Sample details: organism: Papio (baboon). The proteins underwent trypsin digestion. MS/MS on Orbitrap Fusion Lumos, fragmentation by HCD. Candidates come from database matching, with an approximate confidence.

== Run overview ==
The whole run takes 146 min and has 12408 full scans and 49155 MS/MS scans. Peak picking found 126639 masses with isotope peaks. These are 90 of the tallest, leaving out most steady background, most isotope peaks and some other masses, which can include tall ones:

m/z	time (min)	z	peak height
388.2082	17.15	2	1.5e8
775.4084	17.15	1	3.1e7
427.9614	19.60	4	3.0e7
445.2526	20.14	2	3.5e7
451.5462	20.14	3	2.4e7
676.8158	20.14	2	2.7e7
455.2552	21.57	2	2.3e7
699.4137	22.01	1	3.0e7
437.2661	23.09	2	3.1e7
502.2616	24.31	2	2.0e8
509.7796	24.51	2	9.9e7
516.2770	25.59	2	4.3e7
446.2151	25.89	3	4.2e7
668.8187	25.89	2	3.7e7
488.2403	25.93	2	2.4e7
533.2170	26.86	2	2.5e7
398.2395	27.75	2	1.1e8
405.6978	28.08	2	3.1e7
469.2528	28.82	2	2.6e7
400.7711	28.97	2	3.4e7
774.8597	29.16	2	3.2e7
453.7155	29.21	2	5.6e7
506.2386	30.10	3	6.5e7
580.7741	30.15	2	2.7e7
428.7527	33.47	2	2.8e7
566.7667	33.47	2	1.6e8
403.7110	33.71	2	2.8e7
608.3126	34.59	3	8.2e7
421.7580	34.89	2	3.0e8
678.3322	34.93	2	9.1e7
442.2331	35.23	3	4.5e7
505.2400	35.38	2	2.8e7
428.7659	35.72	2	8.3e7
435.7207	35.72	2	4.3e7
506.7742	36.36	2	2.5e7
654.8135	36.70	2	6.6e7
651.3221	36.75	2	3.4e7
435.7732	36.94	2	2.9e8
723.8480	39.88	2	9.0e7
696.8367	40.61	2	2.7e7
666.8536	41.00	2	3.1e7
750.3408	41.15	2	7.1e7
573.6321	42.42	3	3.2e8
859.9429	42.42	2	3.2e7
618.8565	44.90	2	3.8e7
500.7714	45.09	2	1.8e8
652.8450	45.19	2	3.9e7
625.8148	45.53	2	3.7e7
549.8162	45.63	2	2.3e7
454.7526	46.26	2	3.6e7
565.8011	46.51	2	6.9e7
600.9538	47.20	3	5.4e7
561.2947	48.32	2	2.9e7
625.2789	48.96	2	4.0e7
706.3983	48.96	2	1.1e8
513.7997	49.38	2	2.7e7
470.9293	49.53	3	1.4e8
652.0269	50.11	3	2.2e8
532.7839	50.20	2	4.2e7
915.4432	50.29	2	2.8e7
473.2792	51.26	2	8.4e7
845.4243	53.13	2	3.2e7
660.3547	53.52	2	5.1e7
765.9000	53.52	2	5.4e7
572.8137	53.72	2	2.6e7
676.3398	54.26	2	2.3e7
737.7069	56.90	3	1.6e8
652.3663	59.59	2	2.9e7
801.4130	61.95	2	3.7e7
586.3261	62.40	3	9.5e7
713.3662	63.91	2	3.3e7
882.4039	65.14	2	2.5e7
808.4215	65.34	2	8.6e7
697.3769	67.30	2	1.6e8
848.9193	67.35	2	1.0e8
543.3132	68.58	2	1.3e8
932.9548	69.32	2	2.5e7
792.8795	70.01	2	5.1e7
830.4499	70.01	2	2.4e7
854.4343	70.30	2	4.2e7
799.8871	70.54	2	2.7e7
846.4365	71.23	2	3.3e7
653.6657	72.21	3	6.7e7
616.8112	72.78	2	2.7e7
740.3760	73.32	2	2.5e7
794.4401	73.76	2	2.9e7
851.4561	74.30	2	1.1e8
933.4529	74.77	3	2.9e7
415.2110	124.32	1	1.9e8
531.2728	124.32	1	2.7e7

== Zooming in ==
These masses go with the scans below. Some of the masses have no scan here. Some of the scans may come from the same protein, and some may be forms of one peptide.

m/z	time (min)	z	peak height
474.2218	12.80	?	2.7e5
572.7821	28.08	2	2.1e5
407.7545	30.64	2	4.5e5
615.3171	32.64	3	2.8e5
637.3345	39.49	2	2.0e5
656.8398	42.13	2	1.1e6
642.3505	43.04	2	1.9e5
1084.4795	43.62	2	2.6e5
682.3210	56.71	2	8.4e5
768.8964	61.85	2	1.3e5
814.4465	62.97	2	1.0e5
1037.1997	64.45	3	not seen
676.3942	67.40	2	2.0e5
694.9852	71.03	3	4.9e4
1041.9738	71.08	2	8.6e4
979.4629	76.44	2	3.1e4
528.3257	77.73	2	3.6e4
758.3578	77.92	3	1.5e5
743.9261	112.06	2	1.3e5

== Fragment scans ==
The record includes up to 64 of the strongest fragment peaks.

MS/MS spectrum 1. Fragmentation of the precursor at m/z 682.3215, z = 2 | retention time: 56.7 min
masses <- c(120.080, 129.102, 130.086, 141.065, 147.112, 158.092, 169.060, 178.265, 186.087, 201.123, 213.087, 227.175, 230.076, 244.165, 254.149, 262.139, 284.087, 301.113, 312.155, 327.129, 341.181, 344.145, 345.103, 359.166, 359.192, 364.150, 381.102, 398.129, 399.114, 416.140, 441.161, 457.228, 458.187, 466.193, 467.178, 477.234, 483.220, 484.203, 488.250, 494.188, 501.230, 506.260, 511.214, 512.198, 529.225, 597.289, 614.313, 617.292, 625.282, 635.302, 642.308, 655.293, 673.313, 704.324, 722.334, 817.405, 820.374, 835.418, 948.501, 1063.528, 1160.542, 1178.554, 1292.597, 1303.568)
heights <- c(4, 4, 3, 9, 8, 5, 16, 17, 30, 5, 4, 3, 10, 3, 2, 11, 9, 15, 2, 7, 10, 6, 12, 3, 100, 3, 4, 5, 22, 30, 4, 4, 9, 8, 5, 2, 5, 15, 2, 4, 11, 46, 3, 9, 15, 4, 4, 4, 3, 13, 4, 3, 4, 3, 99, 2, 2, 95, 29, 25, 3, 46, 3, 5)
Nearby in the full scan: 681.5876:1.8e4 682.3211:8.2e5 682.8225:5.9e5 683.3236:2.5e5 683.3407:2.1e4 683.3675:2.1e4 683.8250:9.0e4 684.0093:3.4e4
Fragment ions: F immonium 120.080, y(1)-H2O 129.102, y(1)-NH3 130.086, y(1) 147.112, a(2) 158.092, b(2)-NH3 169.060, b(2) 186.087, internal LS 201.123, internal PD 213.087, internal LL 227.175, internal ND 230.076, y(2) 262.139, b(3)-NH3 284.087, b(3) 301.113, y(3)-H2O 341.181, internal DDL 344.145, internal NDD 345.103, y(3) 359.192, internal SEF 364.150, b(4)-H2O 398.129, b(4)-NH3 399.114, b(4) 416.140, internal DDLL 457.228, internal NDDL 458.187, internal LSEF 477.234, y(4)-H2O 488.250, a(5) 501.230, y(4) 506.260, b(5)-H2O 511.214, b(5)-NH3 512.198, b(5) 529.225, a(6) 614.313, y(5)-H2O 617.292, b(6)-NH3 625.282, y(5) 635.302, b(6) 642.308, parent-H2O++ 673.313, y(6)-H2O 704.324, y(6) 722.334, y(7)-H2O 817.405, y(7) 835.418, y(8) 948.501, y(9) 1063.528, y(10)-H2O 1160.542, y(10) 1178.554, y(11) 1292.597
Matches:
1. ANDDLLSEFPDK	0.99
Protein: Disks large homolog 4 (DLG4, A0A096P2M8, Papio anubis)

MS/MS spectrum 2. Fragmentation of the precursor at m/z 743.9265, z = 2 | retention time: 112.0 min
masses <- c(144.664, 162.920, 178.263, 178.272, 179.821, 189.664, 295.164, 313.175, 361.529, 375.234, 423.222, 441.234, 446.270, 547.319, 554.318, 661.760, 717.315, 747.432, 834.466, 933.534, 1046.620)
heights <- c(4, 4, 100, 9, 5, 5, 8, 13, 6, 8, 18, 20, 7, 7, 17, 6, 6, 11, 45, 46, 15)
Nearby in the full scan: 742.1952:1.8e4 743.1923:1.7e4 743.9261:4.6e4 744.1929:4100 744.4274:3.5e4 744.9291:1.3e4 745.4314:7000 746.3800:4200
Fragment ions: b(4)-H2O 423.222, b(4) 441.234, b(5) 554.318, y(8) 933.534, y(9) 1046.620
Matches:
1. LPETITPRGPLHR	0.60
2. none of these	0.40
Protein: FRY microtubule binding protein (FRY, A0A2I3MXK3, Papio anubis), if the peptide is right

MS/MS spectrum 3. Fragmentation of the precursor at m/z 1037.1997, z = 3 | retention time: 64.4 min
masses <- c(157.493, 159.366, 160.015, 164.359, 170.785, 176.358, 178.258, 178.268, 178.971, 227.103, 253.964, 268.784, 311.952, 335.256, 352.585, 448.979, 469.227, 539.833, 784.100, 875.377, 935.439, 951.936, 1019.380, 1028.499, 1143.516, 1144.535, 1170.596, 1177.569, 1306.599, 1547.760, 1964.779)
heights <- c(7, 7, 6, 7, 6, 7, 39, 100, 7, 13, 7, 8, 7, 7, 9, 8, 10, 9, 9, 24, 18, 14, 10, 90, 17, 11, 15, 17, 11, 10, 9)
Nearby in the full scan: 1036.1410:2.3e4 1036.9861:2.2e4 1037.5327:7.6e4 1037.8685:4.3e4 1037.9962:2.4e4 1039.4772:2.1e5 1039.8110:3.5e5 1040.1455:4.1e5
Fragment ions: y(9) 935.439, b(12) 1170.596, y(11) 1177.569, y(14) 1547.760
Matches:
1. TVSSAAAEKEPVPVPVQEIEIDSTTELGGR	0.60
2. none of these	0.40
Protein: NudC domain-containing protein 3 (NUDCD3, A0A8I5NB13, Papio anubis), if the peptide is right

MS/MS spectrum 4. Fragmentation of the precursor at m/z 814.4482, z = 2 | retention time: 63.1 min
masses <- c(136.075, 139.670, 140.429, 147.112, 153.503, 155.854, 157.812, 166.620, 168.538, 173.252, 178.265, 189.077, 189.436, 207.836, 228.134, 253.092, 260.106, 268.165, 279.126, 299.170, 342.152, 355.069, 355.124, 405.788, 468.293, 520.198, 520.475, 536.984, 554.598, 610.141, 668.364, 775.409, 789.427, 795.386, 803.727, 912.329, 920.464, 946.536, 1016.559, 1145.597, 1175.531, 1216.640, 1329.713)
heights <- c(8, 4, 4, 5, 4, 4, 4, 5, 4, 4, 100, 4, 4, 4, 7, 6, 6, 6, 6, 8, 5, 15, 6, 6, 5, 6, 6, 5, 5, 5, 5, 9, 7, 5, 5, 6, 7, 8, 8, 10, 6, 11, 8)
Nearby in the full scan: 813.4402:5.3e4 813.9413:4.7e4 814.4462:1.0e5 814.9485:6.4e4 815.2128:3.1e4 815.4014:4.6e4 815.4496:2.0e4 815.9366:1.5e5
Fragment ions: y(1) 147.112, b(3) 228.134, b(4) 299.170, y(7) 789.427, y(10) 1016.559, y(11) 1145.597, y(12) 1216.640, y(13) 1329.713
Matches:
1. VAGALAEAGVGLEEITK	0.90
Protein: Triokinase/FMN cyclase (TKFC, A0A096MPA6, Papio anubis)

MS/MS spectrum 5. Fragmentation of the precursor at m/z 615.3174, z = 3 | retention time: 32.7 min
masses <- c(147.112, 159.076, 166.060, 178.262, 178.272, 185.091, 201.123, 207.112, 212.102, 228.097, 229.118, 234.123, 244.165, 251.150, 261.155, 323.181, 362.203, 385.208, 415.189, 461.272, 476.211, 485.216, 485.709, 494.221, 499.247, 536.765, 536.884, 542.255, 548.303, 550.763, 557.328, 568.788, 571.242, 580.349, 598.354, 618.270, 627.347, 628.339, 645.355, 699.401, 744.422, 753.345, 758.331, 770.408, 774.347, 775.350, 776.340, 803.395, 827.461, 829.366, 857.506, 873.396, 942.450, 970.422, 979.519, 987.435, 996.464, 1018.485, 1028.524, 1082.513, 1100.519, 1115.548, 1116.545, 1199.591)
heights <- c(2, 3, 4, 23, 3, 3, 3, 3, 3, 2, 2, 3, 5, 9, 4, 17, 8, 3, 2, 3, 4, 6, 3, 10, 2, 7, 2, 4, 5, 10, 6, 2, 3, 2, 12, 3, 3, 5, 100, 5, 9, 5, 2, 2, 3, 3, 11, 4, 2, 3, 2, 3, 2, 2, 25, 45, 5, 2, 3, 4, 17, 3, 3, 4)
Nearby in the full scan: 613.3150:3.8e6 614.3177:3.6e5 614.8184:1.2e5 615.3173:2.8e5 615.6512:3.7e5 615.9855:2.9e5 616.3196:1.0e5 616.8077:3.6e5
Fragment ions: y(1) 147.112, b(2) 159.076, internal PS 185.091, internal VT 201.123, internal PN 212.102, b(3)-H2O 228.097, y(2) 261.155, y(6)++ 323.181, y(3) 362.203, internal PSVT 385.208, y(4) 461.272, b(10)-H2O++ 485.216, b(10)-NH3++ 485.709, b(10)++ 494.221, internal PSVTN 499.247, b(11)-NH3++ 542.255, y(5) 548.303, b(11)++ 550.763, y(6)-H2O 627.347, y(6) 645.355, y(7) 744.422, b(8)-H2O 758.331, b(8) 776.340, y(8) 857.506, b(9) 873.396, b(10) 987.435, b(11)-H2O 1082.513, b(11) 1100.519, b(12) 1199.591
Matches:
1. GTSGTKEDPNLVPSVTNK	0.99
Protein: Cytochrome c oxidase subunit 5B, mitochondrial (A0A096NGT5, Papio anubis)

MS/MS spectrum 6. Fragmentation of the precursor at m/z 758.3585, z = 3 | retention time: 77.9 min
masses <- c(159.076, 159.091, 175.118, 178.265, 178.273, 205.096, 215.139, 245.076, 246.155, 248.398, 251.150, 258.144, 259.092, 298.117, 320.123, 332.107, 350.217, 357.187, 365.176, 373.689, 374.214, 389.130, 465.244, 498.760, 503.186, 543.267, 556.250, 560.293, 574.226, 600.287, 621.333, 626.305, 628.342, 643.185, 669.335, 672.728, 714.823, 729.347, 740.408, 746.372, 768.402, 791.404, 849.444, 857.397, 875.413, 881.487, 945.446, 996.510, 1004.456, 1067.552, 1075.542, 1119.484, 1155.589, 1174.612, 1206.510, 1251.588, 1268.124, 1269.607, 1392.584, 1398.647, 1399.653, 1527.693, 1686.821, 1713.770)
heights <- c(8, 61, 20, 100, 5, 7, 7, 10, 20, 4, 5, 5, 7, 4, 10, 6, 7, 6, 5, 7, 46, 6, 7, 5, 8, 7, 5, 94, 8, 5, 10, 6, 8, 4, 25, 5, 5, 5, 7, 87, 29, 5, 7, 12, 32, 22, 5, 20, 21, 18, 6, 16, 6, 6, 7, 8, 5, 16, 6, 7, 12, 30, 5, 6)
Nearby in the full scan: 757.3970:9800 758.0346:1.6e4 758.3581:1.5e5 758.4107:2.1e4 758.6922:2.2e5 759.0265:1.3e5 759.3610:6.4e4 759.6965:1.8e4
Fragment ions: internal AS 159.076, W immonium 159.091, y(1) 175.118, b(2) 205.096, internal DE 245.076, y(2) 246.155, internal LH 251.150, internal EE 259.092, b(3) 320.123, internal SDE 332.107, internal VLH 350.217, y(3)-NH3 357.187, y(5)-NH3++ 365.176, y(5)++ 373.689, y(3) 374.214, internal DASD 389.130, internal DVLH 465.244, b(9)++ 498.760, y(4)-NH3 543.267, y(4) 560.293, b(12)-H2O++ 626.305, b(6) 669.335, y(5)-NH3 729.347, a(7) 740.408, y(5) 746.372, b(7) 768.402, b(15)++ 857.397, y(6) 875.413, b(8) 881.487, b(9) 996.510, y(7) 1004.456, b(10) 1067.552, y(8) 1119.484, y(9) 1206.510, b(12)-H2O 1251.588, b(12) 1269.607, y(11) 1392.584, b(13) 1398.647, b(13) isotope 1399.653, b(14) 1527.693, b(15) 1713.770
Matches:
1. FGDVLHVIDASDEEWWQAR	0.98
Protein: Disks large homolog 4 (DLG4, A0A096P2M8, Papio anubis)

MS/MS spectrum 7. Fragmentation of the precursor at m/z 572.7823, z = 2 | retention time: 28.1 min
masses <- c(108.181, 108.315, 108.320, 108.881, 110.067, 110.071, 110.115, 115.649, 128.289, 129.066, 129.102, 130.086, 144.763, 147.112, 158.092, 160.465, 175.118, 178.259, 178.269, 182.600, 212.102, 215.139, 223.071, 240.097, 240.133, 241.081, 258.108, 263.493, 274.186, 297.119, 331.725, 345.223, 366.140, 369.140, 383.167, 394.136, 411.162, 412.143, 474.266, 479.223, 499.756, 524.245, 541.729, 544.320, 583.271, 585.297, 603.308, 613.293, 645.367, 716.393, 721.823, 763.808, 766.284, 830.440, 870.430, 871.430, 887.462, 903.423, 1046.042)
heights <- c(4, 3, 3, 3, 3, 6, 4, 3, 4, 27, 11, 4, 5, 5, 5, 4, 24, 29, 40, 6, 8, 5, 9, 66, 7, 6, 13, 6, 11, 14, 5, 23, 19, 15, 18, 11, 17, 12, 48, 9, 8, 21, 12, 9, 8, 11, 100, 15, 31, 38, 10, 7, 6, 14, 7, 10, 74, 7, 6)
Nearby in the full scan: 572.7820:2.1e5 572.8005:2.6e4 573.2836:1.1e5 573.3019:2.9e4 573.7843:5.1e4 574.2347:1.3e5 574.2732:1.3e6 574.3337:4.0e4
Fragment ions: y(1)-NH3 158.092, y(1) 175.118, b(2)-H2O 240.097, b(2)-NH3 241.081, b(2) 258.108, y(2) 274.186, b(3)-H2O 297.119, y(3) 345.223, b(4)-H2O 411.162, b(4)-NH3 412.143, y(4) 474.266, b(5)-H2O 524.245, y(5)-H2O 585.297, y(5) 603.308, y(6) 716.393, y(7) 830.440, y(8)-NH3 870.430, y(8) 887.462
Matches:
1. EQGNIEEAVR	0.99
Protein: UDP-N-acetylglucosamine--peptide N-acetylglucosaminyltransferase 110 kDa subunit (OGT, A0A096N3Z8, Papio anubis)

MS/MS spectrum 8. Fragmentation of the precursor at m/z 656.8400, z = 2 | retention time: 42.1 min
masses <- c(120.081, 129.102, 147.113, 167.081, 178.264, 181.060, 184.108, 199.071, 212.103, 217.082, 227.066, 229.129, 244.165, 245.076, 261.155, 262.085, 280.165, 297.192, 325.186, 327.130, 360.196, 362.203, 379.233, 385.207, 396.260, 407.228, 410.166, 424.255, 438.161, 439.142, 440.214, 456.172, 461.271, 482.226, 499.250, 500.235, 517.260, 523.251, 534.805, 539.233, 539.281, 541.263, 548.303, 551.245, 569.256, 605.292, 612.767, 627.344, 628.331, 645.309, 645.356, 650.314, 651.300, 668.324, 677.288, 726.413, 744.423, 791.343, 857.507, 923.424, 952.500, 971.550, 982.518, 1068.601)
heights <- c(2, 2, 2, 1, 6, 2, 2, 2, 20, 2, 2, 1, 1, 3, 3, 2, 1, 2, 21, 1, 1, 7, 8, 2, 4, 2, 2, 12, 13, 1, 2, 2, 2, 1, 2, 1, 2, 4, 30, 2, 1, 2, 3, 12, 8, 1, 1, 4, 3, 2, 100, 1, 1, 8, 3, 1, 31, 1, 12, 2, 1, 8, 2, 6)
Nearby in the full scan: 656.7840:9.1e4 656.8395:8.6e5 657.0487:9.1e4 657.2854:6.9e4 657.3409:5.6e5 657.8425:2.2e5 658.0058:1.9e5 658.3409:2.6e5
Against scan 5, this peptide measures about 531.26 Da lighter. The peaks in common include scan 5's y(1), y(2), y(3), y(4), y(5), y(6), y(7) and y(8). Shifted by that mass: scan 5's b(8) to 245.076 (b(2) here), b(10) to 456.172 (b(4) here), b(11) to 569.256 (b(5) here), b(12) to 668.324 (b(6) here).
Fragment ions: y(1)-H2O 129.102, y(1) 147.113, internal PN-CO 184.108, internal PN 212.103, a(2) 217.082, b(2)-H2O 227.066, b(2) 245.076, y(2) 261.155, internal PNL 325.186, internal DPN 327.130, y(3) 362.203, internal PSVT 385.207, internal PNLV 424.255, b(4)-H2O 438.161, b(4)-NH3 439.142, internal DPNL 440.214, b(4) 456.172, y(4) 461.271, internal PSVTN 499.250, y(10)++ 534.805, a(5) 541.263, y(5) 548.303, b(5)-H2O 551.245, b(5) 569.256, y(6)-H2O 627.344, y(6)-NH3 628.331, y(6) 645.356, b(6)-H2O 650.314, b(6)-NH3 651.300, b(6) 668.324, y(7)-H2O 726.413, y(7) 744.423, y(8) 857.507, y(9) 971.550, y(10) 1068.601
Matches:
1. EDPNLVPSVTNK	0.99
Protein: Cytochrome c oxidase subunit 5B, mitochondrial (A0A096NGT5, Papio anubis)

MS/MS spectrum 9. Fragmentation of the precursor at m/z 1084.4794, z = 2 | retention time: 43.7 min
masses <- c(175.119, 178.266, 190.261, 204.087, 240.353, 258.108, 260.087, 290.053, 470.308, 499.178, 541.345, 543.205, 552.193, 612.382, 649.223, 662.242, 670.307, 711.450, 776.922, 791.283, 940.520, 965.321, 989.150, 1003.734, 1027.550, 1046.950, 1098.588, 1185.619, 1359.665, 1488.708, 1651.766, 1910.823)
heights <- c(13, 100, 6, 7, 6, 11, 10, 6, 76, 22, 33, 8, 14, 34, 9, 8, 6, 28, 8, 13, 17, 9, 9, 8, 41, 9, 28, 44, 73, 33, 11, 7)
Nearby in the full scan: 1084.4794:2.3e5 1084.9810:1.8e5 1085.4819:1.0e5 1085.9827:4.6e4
Fragment ions: y(1) 175.119, b(2) 258.108, internal SGD 260.087, y(4) 470.308, b(5)-H2O 499.178, y(5) 541.345, y(6) 612.382, b(6)-H2O 662.242, y(7) 711.450, b(7)-H2O 791.283, y(9) 940.520, b(8)-H2O 965.321, y(10) 1027.550, y(11) 1098.588, y(12) 1185.619, y(13) 1359.665, y(14) 1488.708, y(15) 1651.766
Matches:
1. EQSGDYEC[Propionamide]SASNDVAAPVVR	0.90
Protein: Neurotrimin (NTM, A0A096N7J9, Papio anubis)

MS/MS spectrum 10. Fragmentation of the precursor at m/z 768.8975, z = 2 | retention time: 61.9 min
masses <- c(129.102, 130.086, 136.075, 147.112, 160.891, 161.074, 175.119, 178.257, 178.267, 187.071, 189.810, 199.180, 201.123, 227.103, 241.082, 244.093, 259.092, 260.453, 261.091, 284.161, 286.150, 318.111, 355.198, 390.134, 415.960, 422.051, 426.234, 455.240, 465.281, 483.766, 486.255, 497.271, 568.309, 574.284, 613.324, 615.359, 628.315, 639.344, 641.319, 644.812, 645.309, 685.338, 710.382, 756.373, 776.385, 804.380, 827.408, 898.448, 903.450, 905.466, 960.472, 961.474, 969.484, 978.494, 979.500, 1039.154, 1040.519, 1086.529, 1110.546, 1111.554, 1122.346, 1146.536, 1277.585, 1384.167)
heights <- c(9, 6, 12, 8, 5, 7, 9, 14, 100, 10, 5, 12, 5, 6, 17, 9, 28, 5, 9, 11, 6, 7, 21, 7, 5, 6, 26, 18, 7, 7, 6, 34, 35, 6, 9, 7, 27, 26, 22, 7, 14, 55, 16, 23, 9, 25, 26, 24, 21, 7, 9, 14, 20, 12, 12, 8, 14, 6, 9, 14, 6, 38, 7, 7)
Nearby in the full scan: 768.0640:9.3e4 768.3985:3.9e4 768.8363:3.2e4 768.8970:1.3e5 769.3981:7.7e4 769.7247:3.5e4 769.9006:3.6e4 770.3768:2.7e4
Fragment ions: y(1) 175.119, b(3) 284.161, b(4) 355.198, b(5) 426.234, b(6) 497.271, b(7) 568.309, y(8) 628.315, b(8) 639.344, y(9) 685.338, b(9) 710.382, y(10) 756.373, y(11) 827.408, y(12) 898.448, y(13) 969.484, y(14) 1040.519, y(15) 1111.554
Matches:
1. [Acetyl]-AVAAAAAAAAAGPAGGGGGR	0.99
Protein: Beta-1-syntrophin (SNTB1, A0A096N2M1, Papio anubis)

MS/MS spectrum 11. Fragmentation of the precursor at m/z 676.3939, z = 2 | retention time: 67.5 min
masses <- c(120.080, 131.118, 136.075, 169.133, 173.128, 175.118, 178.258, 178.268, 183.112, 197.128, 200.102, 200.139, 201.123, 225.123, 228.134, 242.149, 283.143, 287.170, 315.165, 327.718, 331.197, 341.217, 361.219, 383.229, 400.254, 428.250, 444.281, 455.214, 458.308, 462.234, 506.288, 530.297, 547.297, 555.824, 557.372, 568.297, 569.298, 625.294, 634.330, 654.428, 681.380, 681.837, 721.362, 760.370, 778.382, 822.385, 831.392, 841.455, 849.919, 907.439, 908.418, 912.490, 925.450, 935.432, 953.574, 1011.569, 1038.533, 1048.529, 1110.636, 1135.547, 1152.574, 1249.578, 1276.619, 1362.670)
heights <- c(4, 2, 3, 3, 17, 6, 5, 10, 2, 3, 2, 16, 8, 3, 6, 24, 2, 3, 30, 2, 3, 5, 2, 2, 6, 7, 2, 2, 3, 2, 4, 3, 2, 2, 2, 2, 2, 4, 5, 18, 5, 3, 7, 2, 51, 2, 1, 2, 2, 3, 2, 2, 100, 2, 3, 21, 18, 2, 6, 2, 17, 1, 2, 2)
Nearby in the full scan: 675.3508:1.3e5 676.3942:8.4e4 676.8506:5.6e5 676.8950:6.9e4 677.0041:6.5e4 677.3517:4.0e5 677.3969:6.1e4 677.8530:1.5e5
Fragment ions: b(2)-NH3 225.123, b(2) 242.149, y(3) 331.197, b(3) 341.217, y(4) 444.281, y(9)++ 506.288, y(10)++ 555.824, y(9) 1011.569, y(10) 1110.636
Matches:
1. IQVPIEDILPSK	0.90
Protein: Nuclear receptor coactivator 7 (NCOA7, A0A096NCE5, Papio anubis)

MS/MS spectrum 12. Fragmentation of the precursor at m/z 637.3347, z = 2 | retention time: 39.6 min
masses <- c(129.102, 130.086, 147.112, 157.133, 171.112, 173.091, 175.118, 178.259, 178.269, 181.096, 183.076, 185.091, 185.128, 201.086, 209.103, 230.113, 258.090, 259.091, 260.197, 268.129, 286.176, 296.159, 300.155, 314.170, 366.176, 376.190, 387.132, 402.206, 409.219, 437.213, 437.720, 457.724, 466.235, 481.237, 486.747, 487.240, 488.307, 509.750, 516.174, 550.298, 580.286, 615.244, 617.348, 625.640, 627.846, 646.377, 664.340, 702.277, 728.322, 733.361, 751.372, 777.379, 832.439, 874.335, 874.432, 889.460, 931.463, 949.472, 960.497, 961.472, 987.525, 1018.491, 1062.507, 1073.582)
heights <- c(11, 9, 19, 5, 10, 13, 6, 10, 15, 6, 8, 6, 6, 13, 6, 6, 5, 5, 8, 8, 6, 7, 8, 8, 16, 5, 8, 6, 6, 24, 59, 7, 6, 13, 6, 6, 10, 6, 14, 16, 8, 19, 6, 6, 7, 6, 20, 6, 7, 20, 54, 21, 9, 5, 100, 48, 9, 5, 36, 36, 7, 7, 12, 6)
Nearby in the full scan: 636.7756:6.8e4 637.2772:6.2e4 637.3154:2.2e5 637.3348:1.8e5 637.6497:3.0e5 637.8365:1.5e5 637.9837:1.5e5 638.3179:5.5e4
Fragment ions: y(1)-H2O 129.102, y(1)-NH3 130.086, y(1) 147.112, a(2) 173.091, b(2)-H2O 183.076, b(2) 201.086, a(3) 286.176, b(3)-H2O 296.159, b(3) 314.170, b(6)-H2O 481.237, y(4) 488.307, y(6) 646.377, y(8) 832.439, y(9) 889.460, y(10) 960.497, y(11) 1073.582
Matches:
1. EALAGGEASLVEK	0.99
Protein: MAP7 domain containing 2 (MAP7D2, A0A2I3LDY3, Papio anubis)
Probable co-eluting peptide: LDHALNSPTSPC[Carbamidomethyl]EEVIK (3+, m/z 637.31): y(2) 260.197, b(3) 366.176, b(4) 437.213, b(5) 550.298, y(5) 617.348, b(6) 664.340, b(7) 751.372, y(6) 777.379, y(7) 874.432, b(9) 949.472, y(9) 1062.507

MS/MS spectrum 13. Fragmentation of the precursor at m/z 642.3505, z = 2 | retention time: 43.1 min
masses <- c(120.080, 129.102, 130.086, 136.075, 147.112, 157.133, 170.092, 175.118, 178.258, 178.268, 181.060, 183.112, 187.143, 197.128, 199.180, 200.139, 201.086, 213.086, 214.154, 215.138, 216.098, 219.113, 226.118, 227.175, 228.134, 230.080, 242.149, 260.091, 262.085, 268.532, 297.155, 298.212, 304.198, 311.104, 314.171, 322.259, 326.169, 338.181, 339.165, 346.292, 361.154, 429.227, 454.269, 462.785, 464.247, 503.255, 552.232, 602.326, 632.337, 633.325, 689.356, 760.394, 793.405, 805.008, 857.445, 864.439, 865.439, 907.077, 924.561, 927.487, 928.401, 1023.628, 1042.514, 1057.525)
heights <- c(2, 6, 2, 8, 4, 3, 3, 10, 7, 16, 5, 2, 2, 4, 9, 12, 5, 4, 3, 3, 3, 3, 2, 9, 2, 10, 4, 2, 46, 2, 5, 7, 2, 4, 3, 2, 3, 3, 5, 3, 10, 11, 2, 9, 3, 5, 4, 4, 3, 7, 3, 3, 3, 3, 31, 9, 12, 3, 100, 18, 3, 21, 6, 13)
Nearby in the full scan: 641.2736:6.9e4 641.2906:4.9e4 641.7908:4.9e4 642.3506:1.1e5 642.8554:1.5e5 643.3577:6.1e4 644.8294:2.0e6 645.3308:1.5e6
Fragment ions: y(1) 175.118, a(2) 199.180, b(2) 227.175, b(3) 298.212, y(9)++ 429.227, y(6) 632.337, y(7) 689.356, y(8) 760.394, y(9) 857.445, y(11) 1057.525
Matches:
1. LLAEPAGGLTGER	0.99
Protein: Inositol-tetrakisphosphate 1-kinase (ITPK1, A0A8I5MVU3, Papio anubis)

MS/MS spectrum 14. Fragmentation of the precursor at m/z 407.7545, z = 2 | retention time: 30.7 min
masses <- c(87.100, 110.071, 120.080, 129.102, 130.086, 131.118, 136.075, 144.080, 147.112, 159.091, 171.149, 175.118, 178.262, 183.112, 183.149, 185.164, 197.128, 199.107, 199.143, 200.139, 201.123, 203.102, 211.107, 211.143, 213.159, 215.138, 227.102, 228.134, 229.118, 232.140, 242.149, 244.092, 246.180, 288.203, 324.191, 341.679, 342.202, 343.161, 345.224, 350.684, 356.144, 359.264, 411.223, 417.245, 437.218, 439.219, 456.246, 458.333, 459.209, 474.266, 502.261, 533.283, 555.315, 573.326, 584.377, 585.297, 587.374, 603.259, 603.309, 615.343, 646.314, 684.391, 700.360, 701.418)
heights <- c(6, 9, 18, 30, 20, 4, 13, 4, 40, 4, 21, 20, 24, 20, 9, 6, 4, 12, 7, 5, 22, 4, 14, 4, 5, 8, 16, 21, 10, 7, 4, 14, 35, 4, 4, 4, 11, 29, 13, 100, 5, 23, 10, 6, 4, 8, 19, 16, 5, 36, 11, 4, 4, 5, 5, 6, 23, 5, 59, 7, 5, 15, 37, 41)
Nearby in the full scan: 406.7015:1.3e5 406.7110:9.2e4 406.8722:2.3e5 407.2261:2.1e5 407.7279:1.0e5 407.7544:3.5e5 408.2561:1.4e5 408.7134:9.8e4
Fragment ions: y(1)-H2O 129.102, y(1)-NH3 130.086, y(1) 147.112, a(2) 200.139, b(2)-NH3 211.107, b(2) 228.134, y(2) 246.180, internal EVI-H2O 324.191, internal EVI 342.202, internal NEV 343.161, y(3) 359.264, b(4)-NH3 439.219, b(4) 456.246, y(4) 458.333, y(5) 587.374, y(6)-NH3 684.391, y(6) 701.418
Matches:
1. LNEVIVK	0.50
2. LNEVLVK	0.50
Leucine and isoleucine cannot be told apart here.
Protein: Solute carrier family 12 member 5 (SLC12A5, A0A2I3LVB6, Papio anubis)
Probable co-eluting peptide: LPEELGR (2+, m/z 407.23): y(1) 175.118, b(2) 211.143, y(2) 232.140, y(3) 345.224, y(4) 474.266, y(5) 603.309, y(6) 700.360

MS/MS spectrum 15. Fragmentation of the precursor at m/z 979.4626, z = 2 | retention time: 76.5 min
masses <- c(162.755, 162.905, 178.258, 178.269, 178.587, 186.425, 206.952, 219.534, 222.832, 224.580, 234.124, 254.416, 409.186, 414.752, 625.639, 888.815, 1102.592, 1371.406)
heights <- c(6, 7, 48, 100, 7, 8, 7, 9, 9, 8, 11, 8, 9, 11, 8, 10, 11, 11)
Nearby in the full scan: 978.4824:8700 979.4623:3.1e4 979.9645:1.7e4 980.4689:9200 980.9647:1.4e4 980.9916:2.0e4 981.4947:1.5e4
Fragment ions: a(2) 234.124, b(3) 409.186, y(10) 1102.592
Matches:
1. NFFC[Carbamidomethyl]DATLDVDGETLIK	0.60
2. none of these	0.40
Protein: Intercellular adhesion molecule 5 (ICAM5, A0A0A0MUU6, Papio anubis), if the peptide is right

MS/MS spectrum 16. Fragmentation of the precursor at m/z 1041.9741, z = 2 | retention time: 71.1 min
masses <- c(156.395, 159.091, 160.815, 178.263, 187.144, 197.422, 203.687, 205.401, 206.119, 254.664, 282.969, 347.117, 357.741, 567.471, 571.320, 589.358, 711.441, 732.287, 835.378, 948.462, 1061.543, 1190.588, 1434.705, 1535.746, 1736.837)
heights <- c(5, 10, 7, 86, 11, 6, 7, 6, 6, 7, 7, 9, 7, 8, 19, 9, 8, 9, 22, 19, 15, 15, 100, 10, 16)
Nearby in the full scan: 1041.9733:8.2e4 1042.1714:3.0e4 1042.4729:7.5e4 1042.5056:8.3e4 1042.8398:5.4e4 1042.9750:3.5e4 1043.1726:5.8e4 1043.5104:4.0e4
Fragment ions: W immonium 159.091, b(2) 347.117, y(7) 835.378, y(8) 948.462, y(9) 1061.543, y(10) 1190.588, y(12) 1434.705, y(13) 1535.746, y(15) 1736.837
Matches:
1. WC[Carbamidomethyl]SNTPFELIATEETER	0.90
Protein: Maturin (A0A2I3MSR4, Papio anubis)

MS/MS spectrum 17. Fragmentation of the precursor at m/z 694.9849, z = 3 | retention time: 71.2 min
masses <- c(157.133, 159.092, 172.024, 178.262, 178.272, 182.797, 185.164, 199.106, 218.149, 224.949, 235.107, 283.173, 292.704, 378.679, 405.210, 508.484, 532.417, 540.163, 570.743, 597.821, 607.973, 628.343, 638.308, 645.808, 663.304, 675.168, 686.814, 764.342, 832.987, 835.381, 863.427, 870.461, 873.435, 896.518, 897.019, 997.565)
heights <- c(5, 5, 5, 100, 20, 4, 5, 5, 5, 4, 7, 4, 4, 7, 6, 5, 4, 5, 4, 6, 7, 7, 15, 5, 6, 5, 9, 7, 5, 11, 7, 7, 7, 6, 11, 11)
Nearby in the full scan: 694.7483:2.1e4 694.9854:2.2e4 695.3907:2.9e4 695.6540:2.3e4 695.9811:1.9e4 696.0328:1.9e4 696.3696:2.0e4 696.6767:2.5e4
Fragment ions: W immonium 159.092, y(3) 405.210, y(5) 663.304, y(6) 764.342, y(7) 835.381
Matches:
1. WC[Carbamidomethyl]SNTPFELIATEETER	0.90
Protein: Maturin (A0A2I3MSR4, Papio anubis)

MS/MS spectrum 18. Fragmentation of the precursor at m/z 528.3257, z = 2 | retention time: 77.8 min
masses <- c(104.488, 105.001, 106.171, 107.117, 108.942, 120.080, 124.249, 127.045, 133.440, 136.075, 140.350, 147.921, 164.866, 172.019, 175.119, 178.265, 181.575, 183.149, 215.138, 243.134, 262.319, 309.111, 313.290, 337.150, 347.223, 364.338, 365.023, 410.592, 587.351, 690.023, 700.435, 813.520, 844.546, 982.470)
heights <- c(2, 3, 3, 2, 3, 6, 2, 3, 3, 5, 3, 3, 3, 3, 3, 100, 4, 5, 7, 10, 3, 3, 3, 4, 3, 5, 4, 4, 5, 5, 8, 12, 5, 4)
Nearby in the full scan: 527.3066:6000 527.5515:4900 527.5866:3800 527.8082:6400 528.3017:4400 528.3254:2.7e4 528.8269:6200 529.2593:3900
Fragment ions: y(1) 175.119, a(2) 215.138, b(2) 243.134, y(5) 587.351, y(6) 700.435, y(7) 813.520
Matches:
1. LELIDLLAR	0.99
Protein: FRY microtubule binding protein (FRY, A0A2I3MXK3, Papio anubis)

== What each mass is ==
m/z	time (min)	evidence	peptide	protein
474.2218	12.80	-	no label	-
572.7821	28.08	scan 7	EQGNIEEAVR	OGT
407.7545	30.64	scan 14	LNEVIVK (I or L uncertain)	SLC12A5
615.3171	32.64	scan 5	GTSGTKEDPNLVPSVTNK	Cytochrome c oxidase subunit 5B, mitochondrial (A0A096NGT5)
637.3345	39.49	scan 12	EALAGGEASLVEK	MAP7D2
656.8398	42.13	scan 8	EDPNLVPSVTNK	Cytochrome c oxidase subunit 5B, mitochondrial (A0A096NGT5)
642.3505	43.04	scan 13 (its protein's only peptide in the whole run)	LLAEPAGGLTGER	ITPK1 (rests on one peptide)
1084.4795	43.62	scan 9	EQSGDYEC[Propionamide]SASNDVAAPVVR	NTM
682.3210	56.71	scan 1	ANDDLLSEFPDK	DLG4
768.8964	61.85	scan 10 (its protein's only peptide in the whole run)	[Acetyl]-AVAAAAAAAAAGPAGGGGGR	SNTB1 (rests on one peptide)
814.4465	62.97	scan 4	VAGALAEAGVGLEEITK	TKFC
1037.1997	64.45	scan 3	TVSSAAAEKEPVPVPVQEIEIDSTTELGGR (uncertain)	NUDCD3, if the peptide is right
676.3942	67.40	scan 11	IQVPIEDILPSK	NCOA7
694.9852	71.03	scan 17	WC[Carbamidomethyl]SNTPFELIATEETER	Maturin (A0A2I3MSR4)
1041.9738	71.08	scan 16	WC[Carbamidomethyl]SNTPFELIATEETER	Maturin (A0A2I3MSR4)
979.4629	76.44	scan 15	NFFC[Carbamidomethyl]DATLDVDGETLIK (uncertain)	ICAM5, if the peptide is right
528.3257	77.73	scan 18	LELIDLLAR	FRY
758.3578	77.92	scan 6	FGDVLHVIDASDEEWWQAR	DLG4
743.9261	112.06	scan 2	LPETITPRGPLHR (uncertain)	FRY, if the peptide is right

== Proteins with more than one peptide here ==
- Scans 1 and 6: 2 peptides of Disks large homolog 4 (DLG4, A0A096P2M8, Papio anubis). These scans cover residues 499-517 and 590-601 of its 767 residues.
- Scans 5 and 8: 2 peptides of Cytochrome c oxidase subunit 5B, mitochondrial (A0A096NGT5, Papio anubis). These scans cover residues 69-86 of its 129 residues.